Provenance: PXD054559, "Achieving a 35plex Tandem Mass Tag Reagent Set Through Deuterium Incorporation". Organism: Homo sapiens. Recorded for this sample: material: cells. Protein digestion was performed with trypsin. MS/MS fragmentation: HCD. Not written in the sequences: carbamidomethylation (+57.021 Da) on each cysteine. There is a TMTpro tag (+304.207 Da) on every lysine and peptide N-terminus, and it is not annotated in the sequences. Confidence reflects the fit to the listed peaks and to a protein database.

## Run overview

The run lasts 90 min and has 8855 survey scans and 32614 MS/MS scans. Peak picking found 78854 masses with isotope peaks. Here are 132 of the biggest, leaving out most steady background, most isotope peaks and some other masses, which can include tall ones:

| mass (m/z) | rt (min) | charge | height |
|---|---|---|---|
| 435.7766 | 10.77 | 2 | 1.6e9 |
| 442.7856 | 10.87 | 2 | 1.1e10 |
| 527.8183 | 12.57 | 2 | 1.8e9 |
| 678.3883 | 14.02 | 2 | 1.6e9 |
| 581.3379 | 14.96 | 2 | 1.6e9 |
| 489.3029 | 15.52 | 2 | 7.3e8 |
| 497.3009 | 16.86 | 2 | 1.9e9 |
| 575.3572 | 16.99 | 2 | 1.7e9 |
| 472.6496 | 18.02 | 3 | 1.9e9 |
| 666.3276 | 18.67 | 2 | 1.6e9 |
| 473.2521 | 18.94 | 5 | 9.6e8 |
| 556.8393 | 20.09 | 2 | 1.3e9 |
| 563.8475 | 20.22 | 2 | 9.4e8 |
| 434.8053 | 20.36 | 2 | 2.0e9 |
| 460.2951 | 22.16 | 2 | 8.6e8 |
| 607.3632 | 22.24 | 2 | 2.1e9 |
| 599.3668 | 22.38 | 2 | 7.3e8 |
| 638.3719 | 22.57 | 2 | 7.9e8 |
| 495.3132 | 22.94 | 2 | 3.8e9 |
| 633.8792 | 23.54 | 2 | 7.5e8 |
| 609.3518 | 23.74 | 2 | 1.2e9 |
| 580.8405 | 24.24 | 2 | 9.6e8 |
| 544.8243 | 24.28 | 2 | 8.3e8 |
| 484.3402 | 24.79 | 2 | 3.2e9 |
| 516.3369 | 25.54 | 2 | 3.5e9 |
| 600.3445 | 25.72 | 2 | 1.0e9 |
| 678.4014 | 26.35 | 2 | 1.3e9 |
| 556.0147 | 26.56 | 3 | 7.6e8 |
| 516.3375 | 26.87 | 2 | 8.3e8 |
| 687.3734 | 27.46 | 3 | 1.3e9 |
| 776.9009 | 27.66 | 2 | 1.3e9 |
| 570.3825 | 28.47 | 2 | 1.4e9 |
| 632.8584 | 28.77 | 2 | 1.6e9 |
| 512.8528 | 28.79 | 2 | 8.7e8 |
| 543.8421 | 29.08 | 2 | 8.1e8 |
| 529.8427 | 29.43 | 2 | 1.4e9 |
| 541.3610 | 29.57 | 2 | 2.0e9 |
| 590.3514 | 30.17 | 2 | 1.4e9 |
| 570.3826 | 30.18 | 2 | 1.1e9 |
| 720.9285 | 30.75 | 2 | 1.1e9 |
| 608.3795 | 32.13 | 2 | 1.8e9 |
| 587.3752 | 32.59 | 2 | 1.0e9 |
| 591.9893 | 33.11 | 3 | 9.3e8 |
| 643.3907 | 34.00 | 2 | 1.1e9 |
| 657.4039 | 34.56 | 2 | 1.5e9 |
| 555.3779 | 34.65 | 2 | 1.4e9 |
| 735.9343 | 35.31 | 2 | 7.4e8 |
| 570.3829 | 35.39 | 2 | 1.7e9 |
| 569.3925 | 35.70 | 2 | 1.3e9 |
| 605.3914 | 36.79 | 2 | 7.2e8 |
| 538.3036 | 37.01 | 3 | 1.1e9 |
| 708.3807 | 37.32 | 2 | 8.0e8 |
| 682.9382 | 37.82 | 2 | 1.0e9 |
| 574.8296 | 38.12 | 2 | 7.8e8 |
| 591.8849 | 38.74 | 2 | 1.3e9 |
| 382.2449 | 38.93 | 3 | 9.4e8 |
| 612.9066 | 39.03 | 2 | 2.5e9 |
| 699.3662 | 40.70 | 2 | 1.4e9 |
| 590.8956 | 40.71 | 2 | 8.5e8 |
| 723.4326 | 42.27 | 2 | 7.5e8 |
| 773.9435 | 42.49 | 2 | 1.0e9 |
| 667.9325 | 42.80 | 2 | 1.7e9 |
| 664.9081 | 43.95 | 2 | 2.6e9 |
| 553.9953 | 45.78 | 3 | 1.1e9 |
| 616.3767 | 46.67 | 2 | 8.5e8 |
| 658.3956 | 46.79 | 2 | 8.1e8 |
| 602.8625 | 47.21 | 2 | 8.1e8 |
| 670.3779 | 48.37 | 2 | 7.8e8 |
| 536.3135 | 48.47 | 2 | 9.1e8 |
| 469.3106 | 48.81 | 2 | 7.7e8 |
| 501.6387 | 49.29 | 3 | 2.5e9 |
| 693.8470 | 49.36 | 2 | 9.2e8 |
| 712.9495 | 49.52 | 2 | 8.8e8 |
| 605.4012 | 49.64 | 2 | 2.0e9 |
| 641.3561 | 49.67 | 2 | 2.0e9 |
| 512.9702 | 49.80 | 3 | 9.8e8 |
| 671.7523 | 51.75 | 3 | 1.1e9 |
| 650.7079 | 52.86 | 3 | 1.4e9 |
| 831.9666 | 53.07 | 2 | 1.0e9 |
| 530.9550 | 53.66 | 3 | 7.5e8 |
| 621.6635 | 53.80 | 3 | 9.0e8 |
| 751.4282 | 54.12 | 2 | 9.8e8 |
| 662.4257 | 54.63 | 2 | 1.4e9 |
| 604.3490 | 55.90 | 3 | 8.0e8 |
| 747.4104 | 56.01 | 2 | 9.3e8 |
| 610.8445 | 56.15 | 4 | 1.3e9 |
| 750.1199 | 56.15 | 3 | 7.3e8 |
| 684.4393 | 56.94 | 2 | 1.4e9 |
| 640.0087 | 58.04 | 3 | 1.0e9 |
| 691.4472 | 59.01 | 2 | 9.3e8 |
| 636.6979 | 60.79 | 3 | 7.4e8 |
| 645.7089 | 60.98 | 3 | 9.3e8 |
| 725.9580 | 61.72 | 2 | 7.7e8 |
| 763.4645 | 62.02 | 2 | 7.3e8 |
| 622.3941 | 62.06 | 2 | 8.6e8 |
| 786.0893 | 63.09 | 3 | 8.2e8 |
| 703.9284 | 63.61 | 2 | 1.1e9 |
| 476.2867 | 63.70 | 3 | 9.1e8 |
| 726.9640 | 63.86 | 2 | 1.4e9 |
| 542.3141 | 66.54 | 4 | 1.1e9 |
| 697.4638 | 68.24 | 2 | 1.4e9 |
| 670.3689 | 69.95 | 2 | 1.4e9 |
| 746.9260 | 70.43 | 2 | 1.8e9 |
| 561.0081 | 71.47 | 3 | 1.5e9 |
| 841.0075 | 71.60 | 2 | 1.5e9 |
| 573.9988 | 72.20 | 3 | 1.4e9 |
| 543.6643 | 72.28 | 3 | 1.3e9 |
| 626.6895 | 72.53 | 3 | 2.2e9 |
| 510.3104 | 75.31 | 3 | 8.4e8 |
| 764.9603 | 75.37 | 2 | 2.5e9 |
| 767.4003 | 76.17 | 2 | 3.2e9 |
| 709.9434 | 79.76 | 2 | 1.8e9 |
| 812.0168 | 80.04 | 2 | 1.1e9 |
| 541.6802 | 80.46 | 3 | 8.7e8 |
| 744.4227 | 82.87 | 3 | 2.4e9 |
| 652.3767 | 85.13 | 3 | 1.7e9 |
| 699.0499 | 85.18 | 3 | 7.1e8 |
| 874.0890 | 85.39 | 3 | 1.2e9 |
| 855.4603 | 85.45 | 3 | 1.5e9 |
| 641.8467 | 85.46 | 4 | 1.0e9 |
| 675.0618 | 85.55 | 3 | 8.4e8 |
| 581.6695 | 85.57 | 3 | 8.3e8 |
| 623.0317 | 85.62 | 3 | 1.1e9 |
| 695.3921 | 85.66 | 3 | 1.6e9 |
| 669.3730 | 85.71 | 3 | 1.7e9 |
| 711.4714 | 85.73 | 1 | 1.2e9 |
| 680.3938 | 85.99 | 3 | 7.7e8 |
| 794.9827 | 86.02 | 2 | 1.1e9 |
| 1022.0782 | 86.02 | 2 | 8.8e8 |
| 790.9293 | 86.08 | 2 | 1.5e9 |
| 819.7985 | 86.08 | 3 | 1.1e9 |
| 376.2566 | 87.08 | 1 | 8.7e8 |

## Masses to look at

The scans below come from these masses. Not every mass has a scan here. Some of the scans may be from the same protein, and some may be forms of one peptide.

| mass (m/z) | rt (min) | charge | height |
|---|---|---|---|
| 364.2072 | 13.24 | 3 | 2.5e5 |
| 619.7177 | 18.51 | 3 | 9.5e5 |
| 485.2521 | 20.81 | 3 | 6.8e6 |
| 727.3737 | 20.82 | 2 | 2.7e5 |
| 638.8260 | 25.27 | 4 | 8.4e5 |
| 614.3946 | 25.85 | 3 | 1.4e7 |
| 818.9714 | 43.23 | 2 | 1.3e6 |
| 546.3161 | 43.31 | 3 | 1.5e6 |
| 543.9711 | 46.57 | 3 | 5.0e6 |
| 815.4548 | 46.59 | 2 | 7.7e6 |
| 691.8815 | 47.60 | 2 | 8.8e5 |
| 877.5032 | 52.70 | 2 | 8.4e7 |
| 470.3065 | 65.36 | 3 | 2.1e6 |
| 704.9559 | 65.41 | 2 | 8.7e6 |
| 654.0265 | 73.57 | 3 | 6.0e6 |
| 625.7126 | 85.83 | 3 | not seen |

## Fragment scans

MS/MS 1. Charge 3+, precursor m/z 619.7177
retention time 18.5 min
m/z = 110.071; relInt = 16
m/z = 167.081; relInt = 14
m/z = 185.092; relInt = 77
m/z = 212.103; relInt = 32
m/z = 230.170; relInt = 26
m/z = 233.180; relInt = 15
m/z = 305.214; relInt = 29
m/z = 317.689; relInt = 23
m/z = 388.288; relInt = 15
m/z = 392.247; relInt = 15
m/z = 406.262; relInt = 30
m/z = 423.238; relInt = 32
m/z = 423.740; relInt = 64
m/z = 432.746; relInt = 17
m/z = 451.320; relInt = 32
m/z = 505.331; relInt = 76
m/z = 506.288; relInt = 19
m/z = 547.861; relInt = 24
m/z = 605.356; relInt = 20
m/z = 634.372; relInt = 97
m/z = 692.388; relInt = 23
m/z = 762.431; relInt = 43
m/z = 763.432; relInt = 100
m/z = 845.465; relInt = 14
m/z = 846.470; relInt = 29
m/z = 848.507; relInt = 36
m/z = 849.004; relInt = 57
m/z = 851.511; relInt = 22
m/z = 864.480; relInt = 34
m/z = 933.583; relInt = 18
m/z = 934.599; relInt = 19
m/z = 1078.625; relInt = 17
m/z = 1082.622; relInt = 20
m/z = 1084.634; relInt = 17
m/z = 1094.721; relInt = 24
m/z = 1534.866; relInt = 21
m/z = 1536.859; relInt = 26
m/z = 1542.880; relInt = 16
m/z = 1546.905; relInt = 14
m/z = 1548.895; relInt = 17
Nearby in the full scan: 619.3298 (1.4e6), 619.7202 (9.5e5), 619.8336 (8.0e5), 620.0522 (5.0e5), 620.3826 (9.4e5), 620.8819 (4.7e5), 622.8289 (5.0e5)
Assignments: 451.320 is y1 +K; 1094.721 is y4 +PNK; 547.861 is y4(2+); 392.247 is b1 +S; 506.288 is b2 +N; 605.356 is b3 +V; 692.388 is b4 +S; 763.432 is b5 +A; 305.214 is whole tag
Candidate peptides: {"SNVSAPNKK": "99%"}

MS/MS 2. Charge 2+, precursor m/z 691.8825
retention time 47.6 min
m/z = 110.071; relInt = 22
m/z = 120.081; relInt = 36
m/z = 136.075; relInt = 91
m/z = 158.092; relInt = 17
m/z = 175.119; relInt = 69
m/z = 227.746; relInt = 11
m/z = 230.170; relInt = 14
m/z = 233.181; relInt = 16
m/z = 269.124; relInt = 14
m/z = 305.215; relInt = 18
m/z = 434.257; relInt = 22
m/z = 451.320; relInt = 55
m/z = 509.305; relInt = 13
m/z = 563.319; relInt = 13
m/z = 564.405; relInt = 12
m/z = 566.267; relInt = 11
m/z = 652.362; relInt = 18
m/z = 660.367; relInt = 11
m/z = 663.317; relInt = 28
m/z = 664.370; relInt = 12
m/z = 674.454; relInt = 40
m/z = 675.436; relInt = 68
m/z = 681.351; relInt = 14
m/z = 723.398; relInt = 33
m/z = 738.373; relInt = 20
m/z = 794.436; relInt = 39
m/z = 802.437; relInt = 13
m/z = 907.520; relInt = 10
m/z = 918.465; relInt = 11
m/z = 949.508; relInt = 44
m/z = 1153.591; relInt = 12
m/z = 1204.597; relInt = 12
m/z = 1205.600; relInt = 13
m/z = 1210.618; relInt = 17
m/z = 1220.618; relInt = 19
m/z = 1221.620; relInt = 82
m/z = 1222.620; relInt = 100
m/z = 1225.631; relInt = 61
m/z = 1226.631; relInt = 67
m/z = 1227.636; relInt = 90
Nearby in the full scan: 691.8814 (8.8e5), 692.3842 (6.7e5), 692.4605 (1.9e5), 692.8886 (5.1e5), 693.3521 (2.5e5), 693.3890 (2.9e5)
Assignments: 175.119 is y1 +R; 660.367 is y6; 802.437 is y8 +AA; 949.508 is y9 +F; 434.257 is b1 +E; 652.362 is b3 +FA; 723.398 is b4 +A; 794.436 is b5 +A; 907.520 is b6 +L; 158.092 is y1-NH3; 563.319 is b2-H2O; 120.081 is imm F; 305.215 is whole tag
Candidate peptides: {"EFAAALTAER": "99%"}

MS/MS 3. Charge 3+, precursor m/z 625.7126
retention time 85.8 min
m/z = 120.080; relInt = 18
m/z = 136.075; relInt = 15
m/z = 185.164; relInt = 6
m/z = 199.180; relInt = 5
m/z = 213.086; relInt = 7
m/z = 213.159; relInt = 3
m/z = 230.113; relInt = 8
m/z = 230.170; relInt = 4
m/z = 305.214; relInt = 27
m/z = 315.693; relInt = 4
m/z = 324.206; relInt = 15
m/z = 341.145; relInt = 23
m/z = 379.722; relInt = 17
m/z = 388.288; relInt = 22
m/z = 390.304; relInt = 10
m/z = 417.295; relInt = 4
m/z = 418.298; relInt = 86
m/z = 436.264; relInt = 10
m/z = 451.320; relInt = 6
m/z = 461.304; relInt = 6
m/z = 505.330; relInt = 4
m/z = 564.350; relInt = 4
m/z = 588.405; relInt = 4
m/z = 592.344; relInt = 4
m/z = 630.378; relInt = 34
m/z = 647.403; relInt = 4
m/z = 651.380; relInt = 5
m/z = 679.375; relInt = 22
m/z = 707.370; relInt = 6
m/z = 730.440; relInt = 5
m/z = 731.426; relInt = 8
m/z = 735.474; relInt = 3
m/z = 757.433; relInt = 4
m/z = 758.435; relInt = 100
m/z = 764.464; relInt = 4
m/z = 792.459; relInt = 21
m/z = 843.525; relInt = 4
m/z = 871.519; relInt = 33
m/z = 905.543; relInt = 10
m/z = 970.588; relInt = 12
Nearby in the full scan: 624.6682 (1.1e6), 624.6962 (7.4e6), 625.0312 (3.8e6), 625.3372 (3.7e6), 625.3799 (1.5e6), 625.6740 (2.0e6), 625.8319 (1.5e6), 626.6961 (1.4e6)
Assignments: 451.320 is y1 +K; 679.375 is y3 +D[-18.0106]M; 792.459 is y4 +L; 905.543 is y5 +I; 418.298 is b1 +I; 630.378 is b3 +PD; 758.435 is b4 +Q; 871.519 is b5 +L; 970.588 is b6 +V; 564.350 is y2-H2O; 390.304 is a1; 730.440 is a4; 843.525 is a5; 185.164 is internal LV-CO; 213.086 is internal PD; 213.159 is internal LV; 341.145 is internal PDQ; 305.214 is whole tag
Candidate peptides: {"IPDQLVILD[-18.0106]MK": "60%", "anything else": "40%"}

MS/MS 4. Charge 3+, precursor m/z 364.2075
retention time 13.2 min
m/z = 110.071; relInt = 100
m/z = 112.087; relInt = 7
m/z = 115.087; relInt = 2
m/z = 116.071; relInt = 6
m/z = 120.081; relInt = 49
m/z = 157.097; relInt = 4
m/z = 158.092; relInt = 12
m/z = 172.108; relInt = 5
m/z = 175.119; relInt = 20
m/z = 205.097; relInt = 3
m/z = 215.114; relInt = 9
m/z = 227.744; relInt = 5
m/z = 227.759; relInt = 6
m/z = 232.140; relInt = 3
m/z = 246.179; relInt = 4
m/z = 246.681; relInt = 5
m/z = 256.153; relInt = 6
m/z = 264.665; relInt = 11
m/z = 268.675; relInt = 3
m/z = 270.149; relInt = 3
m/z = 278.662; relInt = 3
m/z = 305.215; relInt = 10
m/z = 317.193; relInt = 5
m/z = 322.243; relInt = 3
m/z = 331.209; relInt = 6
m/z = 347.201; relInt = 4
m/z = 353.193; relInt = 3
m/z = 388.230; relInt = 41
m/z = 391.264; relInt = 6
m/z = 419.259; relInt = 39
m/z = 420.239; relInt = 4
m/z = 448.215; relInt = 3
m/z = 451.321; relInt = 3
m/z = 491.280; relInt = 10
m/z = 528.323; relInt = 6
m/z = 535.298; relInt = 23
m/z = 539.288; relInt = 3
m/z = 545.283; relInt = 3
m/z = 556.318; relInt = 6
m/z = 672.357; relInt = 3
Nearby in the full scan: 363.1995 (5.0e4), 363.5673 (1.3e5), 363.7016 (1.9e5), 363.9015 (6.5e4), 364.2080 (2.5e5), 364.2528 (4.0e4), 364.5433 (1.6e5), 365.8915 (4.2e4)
Assignments: 175.119 is y1 +R; 232.140 is y2 +G; 331.209 is y3 +V; 388.230 is y4 +G; 535.298 is y5 +F; 672.357 is y6 +H; 419.259 is b1 +N; 556.318 is b2 +H; 278.662 is b2(2+); 158.092 is y1-NH3; 215.114 is y2-NH3; 539.288 is b2-NH3; 270.149 is b2-NH3(2+); 391.264 is a1; 528.323 is a2; 157.097 is internal GV; 205.097 is internal FG; 110.071 is imm H; 112.087 is imm R-NH3; 120.081 is imm F; 305.215 is whole tag
Candidate peptides: {"NHFGVGR": "99%"}

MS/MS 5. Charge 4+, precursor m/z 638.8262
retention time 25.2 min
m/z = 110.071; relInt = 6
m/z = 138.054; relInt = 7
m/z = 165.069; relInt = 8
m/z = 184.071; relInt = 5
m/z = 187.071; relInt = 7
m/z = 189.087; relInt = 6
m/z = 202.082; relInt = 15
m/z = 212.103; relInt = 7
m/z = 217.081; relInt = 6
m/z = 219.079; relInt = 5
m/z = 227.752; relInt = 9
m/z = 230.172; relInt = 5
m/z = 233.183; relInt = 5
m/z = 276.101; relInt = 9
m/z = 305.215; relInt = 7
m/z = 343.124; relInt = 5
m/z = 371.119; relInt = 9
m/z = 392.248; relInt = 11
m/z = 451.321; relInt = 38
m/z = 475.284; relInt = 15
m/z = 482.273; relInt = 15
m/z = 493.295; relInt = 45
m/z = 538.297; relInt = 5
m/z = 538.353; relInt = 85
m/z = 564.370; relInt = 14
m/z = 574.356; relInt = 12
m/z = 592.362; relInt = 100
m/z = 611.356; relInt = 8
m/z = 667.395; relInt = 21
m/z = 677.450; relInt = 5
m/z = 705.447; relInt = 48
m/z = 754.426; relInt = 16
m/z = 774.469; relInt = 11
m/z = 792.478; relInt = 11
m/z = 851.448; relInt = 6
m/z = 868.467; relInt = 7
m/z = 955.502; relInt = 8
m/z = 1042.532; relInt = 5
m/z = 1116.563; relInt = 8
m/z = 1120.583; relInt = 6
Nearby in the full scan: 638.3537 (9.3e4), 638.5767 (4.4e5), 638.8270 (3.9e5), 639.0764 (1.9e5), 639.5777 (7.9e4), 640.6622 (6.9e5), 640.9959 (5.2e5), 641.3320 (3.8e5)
Assignments: 451.321 is y1 +K; 538.353 is y2 +S; 667.395 is y3 +E; 754.426 is y4 +S; 868.467 is y5 +N; 955.502 is y6 +S; 1042.532 is y7 +S; 392.248 is b1 +S; 493.295 is b2 +T; 592.362 is b3 +V; 705.447 is b4 +L; 851.448 is y5-NH3; 475.284 is b2-H2O; 574.356 is b3-H2O; 564.370 is a3; 677.450 is a4; 184.071 is internal SN-H2O; 187.071 is internal GE; 189.087 is internal TN[+0.9840]-CO; 202.082 is internal SN; 217.081 is internal TN[+0.9840]; 305.215 is whole tag
Candidate peptides: {"STVLTN[+0.9840]GEAAMQSSNSESK picked at isotope +2": "85%", "anything else": "15%"}

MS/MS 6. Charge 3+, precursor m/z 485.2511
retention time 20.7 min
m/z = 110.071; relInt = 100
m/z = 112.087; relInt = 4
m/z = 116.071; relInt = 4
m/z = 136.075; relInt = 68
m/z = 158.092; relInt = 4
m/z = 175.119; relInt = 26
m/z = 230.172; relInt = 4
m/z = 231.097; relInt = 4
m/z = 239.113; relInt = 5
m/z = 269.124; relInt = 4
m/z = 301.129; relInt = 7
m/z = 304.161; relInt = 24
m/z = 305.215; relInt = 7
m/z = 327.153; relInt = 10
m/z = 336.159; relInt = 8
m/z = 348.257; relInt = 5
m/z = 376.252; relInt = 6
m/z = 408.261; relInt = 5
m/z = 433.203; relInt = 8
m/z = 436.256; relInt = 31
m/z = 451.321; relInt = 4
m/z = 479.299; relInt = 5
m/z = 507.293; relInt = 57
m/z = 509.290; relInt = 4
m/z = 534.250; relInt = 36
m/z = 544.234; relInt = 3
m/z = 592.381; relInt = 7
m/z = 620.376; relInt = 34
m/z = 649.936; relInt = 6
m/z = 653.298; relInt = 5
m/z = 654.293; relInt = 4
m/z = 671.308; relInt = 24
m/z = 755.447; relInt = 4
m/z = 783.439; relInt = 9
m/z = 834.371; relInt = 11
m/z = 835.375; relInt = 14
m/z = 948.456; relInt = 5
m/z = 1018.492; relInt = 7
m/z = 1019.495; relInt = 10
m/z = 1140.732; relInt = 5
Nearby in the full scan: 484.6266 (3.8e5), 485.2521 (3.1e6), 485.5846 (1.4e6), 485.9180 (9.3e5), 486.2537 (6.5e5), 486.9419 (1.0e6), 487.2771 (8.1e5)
Assignments: 175.119 is y1 +R; 304.161 is y2 +E; 433.203 is y3 +E; 534.250 is y4 +T; 671.308 is y5 +H; 336.159 is y5(2+); 834.371 is y6 +Y; 1018.492 is y8 +AL; 436.256 is b1 +M; 507.293 is b2 +A; 620.376 is b3 +L; 783.439 is b4 +Y; 158.092 is y1-NH3; 653.298 is y5-H2O; 327.153 is y5-H2O(2+); 408.261 is a1; 479.299 is a2; 592.381 is a3; 755.447 is a4; 231.097 is internal TE; 239.113 is internal HT; 301.129 is internal YH; 110.071 is imm H; 112.087 is imm R-NH3; 136.075 is imm Y; 305.215 is whole tag
Candidate peptides: {"MALYHTEER": "99%"}

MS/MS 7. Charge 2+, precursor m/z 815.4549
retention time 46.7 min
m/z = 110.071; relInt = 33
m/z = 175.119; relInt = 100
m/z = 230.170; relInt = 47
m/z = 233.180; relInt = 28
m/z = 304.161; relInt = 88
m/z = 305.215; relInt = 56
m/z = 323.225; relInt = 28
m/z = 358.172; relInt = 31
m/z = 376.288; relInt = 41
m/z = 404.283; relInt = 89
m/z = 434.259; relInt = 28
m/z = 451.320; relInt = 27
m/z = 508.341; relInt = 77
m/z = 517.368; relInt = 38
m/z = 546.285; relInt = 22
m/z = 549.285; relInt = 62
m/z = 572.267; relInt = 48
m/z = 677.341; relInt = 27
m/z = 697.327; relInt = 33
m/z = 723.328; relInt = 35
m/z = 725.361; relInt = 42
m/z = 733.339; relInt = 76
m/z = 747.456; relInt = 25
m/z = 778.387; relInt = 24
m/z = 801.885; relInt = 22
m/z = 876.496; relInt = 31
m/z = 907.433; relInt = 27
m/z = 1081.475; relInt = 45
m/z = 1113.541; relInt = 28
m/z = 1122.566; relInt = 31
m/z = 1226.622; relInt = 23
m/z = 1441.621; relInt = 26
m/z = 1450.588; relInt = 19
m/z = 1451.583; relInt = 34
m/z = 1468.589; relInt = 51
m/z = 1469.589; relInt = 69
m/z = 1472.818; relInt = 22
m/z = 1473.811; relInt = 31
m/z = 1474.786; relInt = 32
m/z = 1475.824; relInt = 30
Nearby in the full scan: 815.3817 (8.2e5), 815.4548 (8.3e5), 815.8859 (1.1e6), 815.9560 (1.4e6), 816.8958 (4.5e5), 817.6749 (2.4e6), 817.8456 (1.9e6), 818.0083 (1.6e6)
Assignments: 451.320 is y1 +K; 508.341 is y2 +G; 1113.541 is y7; 1226.622 is y8 +I; 404.283 is b1 +V; 517.368 is b2 +I; 747.456 is b4 +TE; 876.496 is b5 +E; 1122.566 is b7 +MN[+0.9840]; 376.288 is a1; 305.215 is whole tag
Candidate peptides: {"VITEEMN[+0.9840]GK": "98%"}

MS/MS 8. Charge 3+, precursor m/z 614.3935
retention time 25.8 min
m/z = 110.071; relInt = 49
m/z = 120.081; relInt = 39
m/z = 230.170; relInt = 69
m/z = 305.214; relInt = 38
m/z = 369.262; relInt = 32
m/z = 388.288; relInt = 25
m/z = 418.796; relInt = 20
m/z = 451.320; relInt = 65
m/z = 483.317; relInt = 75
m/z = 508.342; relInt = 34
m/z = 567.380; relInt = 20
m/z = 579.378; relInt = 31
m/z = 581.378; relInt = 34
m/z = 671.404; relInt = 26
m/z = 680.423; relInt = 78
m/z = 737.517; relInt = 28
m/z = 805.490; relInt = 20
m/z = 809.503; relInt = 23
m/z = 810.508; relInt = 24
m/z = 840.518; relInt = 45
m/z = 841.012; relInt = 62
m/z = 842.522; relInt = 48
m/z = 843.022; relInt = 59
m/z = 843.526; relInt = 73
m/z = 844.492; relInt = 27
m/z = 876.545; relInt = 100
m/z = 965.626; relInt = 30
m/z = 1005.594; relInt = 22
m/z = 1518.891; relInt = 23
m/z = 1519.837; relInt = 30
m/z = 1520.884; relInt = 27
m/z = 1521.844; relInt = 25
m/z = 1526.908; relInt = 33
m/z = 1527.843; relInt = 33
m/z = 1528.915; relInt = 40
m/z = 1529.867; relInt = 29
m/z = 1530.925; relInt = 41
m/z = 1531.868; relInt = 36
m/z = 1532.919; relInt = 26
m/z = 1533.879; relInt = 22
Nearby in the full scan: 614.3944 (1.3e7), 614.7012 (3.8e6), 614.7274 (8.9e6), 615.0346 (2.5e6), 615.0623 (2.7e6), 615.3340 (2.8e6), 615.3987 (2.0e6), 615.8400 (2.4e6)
Assignments: 451.320 is y1 +K; 579.378 is y2 +Q; 680.423 is y3 +T; 876.545 is y5 +PV; 1005.594 is y6 +E; 737.517 is b1 +K; 369.262 is b1(2+); 418.796 is b2(2+) +V; 965.626 is b3 +E; 483.317 is b3(2+); 581.378 is b5(2+) +PV; 305.214 is whole tag
Candidate peptides: {"KVEPVTQK": "99%"}

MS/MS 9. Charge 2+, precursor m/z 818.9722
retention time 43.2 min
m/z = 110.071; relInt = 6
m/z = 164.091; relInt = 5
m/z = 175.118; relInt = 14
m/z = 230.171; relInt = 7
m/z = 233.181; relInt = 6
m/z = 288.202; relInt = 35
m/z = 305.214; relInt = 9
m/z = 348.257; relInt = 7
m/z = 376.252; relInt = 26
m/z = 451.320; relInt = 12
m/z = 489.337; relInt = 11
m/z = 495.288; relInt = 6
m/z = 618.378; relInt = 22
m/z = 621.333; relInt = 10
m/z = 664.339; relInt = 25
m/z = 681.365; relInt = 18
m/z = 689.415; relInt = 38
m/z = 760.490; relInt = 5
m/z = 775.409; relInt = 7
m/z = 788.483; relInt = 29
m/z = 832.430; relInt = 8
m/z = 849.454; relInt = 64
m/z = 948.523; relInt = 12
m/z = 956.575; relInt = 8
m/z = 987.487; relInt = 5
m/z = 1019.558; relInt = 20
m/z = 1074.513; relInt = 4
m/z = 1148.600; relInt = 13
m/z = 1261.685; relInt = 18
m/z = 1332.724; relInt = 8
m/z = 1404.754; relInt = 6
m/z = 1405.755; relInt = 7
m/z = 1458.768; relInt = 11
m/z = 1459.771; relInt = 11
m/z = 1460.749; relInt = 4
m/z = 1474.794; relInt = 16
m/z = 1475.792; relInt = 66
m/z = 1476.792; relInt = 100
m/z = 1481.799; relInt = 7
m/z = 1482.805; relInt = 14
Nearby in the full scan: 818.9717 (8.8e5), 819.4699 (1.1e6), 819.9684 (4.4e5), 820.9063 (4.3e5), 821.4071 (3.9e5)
Assignments: 175.118 is y1 +R; 681.365 is y7; 849.454 is y9 +PA; 948.523 is y10 +V; 1019.558 is y11 +A; 1148.600 is y12 +E; 1261.685 is y13 +L; 376.252 is b1 +A; 489.337 is b2 +L; 618.378 is b3 +E; 689.415 is b4 +A; 788.483 is b5 +V; 956.575 is b7 +PA; 664.339 is y7-NH3; 832.430 is y9-NH3; 348.257 is a1; 760.490 is a5; 305.214 is whole tag
Candidate peptides: {"ALEAVPAPPASGPR": "99%"}

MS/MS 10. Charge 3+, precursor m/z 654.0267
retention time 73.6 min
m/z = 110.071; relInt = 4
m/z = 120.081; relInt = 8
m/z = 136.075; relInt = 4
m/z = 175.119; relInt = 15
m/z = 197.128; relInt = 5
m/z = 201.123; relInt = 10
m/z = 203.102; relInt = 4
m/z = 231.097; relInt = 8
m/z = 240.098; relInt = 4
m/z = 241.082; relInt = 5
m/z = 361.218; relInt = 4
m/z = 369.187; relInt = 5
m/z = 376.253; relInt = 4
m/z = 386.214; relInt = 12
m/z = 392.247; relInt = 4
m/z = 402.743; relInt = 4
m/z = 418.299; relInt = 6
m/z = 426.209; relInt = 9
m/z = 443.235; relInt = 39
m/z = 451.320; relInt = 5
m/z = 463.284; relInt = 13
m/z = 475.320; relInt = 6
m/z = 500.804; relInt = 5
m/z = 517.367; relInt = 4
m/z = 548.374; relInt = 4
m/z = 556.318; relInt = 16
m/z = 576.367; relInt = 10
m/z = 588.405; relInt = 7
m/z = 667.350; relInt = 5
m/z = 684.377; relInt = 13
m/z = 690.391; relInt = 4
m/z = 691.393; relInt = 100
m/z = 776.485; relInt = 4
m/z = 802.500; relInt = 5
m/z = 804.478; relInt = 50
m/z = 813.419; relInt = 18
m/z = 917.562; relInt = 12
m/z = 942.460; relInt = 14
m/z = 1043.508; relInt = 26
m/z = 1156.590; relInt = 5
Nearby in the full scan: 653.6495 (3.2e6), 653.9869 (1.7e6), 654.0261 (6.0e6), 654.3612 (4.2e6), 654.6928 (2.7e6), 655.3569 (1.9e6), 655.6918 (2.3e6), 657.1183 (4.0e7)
Assignments: 175.119 is y1 +R; 386.214 is y3 +PN; 443.235 is y4 +G; 556.318 is y5 +I; 684.377 is y6 +Q; 813.419 is y7 +E; 942.460 is y8 +E; 1043.508 is y9 +T; 1156.590 is y10 +L; 392.247 is b1 +S; 463.284 is b2 +A; 576.367 is b3 +L; 691.393 is b4 +D; 804.478 is b5 +L; 917.562 is b6 +L; 369.187 is y3-NH3; 426.209 is y4-NH3; 667.350 is y6-NH3; 548.374 is a3; 776.485 is a5; 203.102 is internal TE-CO; 231.097 is internal TE
Candidate peptides: {"SALDLLTEEQIGPNR": "99%"}

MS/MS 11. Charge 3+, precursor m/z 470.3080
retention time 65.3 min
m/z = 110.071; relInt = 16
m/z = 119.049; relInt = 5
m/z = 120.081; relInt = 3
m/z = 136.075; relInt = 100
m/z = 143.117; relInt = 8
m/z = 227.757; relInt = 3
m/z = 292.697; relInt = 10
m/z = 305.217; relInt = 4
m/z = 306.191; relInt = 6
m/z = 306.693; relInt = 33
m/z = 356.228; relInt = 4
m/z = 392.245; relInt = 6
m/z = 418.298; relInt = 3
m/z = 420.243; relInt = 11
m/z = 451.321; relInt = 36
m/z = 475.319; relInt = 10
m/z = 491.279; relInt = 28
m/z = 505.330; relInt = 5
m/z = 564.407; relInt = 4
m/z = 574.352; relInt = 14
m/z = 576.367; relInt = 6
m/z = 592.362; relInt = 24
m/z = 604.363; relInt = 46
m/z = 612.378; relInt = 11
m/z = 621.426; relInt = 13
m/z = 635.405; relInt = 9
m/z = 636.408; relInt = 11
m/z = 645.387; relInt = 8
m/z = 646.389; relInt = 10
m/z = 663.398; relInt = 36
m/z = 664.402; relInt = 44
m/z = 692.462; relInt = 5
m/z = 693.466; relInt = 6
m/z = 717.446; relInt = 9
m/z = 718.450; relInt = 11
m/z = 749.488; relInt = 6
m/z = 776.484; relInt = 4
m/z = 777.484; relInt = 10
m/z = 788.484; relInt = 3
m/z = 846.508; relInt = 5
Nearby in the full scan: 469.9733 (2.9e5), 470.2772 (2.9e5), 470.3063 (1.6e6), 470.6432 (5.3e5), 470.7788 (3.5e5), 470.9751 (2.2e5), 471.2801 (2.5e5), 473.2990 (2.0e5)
Assignments: 451.321 is y1 +K; 564.407 is y2 +L; 621.426 is y3 +G; 692.462 is y4 +A; 420.243 is b1 +D; 491.279 is b2 +A; 604.363 is b3 +L; 717.446 is b4 +L; 788.484 is b5 +A; 392.245 is a1; 576.367 is a3; 305.217 is whole tag
Candidate peptides: {"DALLAGLK": "90%"}

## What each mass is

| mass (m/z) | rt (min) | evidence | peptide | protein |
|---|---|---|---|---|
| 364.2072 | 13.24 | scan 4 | NHFGVGR | CRYBG1 |
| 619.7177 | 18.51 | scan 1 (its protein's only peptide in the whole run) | SNVSAPNKK | INPP5F (rests on one peptide) |
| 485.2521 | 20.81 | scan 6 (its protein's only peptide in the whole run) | MALYHTEER | PPA2 (rests on one peptide) |
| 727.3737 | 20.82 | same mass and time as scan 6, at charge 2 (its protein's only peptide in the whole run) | MALYHTEER | PPA2 (rests on one peptide) |
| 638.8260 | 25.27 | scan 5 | STVLTN[+0.9840]GEAAMQSSNSESK picked at isotope +2 | DDX18 |
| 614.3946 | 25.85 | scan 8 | KVEPVTQK | EPB41L2 |
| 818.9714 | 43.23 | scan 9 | ALEAVPAPPASGPR | CRYBG1 |
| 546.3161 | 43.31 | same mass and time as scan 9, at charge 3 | ALEAVPAPPASGPR | CRYBG1 |
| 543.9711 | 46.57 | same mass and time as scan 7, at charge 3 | VITEEMN[+0.9840]GK | EPB41L2 |
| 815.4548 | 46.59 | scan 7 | VITEEMN[+0.9840]GK | EPB41L2 |
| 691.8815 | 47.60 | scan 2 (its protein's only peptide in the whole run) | EFAAALTAER | EZH2 (rests on one peptide) |
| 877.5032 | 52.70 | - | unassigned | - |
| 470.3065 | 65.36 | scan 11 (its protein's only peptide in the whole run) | DALLAGLK | ARID2 (rests on one peptide) |
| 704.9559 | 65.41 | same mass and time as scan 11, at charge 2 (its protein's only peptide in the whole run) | DALLAGLK | ARID2 (rests on one peptide) |
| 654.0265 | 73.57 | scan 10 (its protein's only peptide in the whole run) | SALDLLTEEQIGPNR | NOCT (rests on one peptide) |
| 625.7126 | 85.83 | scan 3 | IPDQLVILD[-18.0106]MK (uncertain) | TMED10, if the peptide is right |

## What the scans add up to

- Scans 4 and 9: 2 peptides of Beta/gamma crystallin domain-containing protein 1 (CRYBG1, Q9Y4K1). These scans cover residues 521-534 and 626-632 of its 2131 residues.
- Scans 7 and 8: 2 peptides of Band 4.1-like protein 2 (EPB41L2, O43491). These scans cover residues 704-712 and 725-732 of its 1005 residues.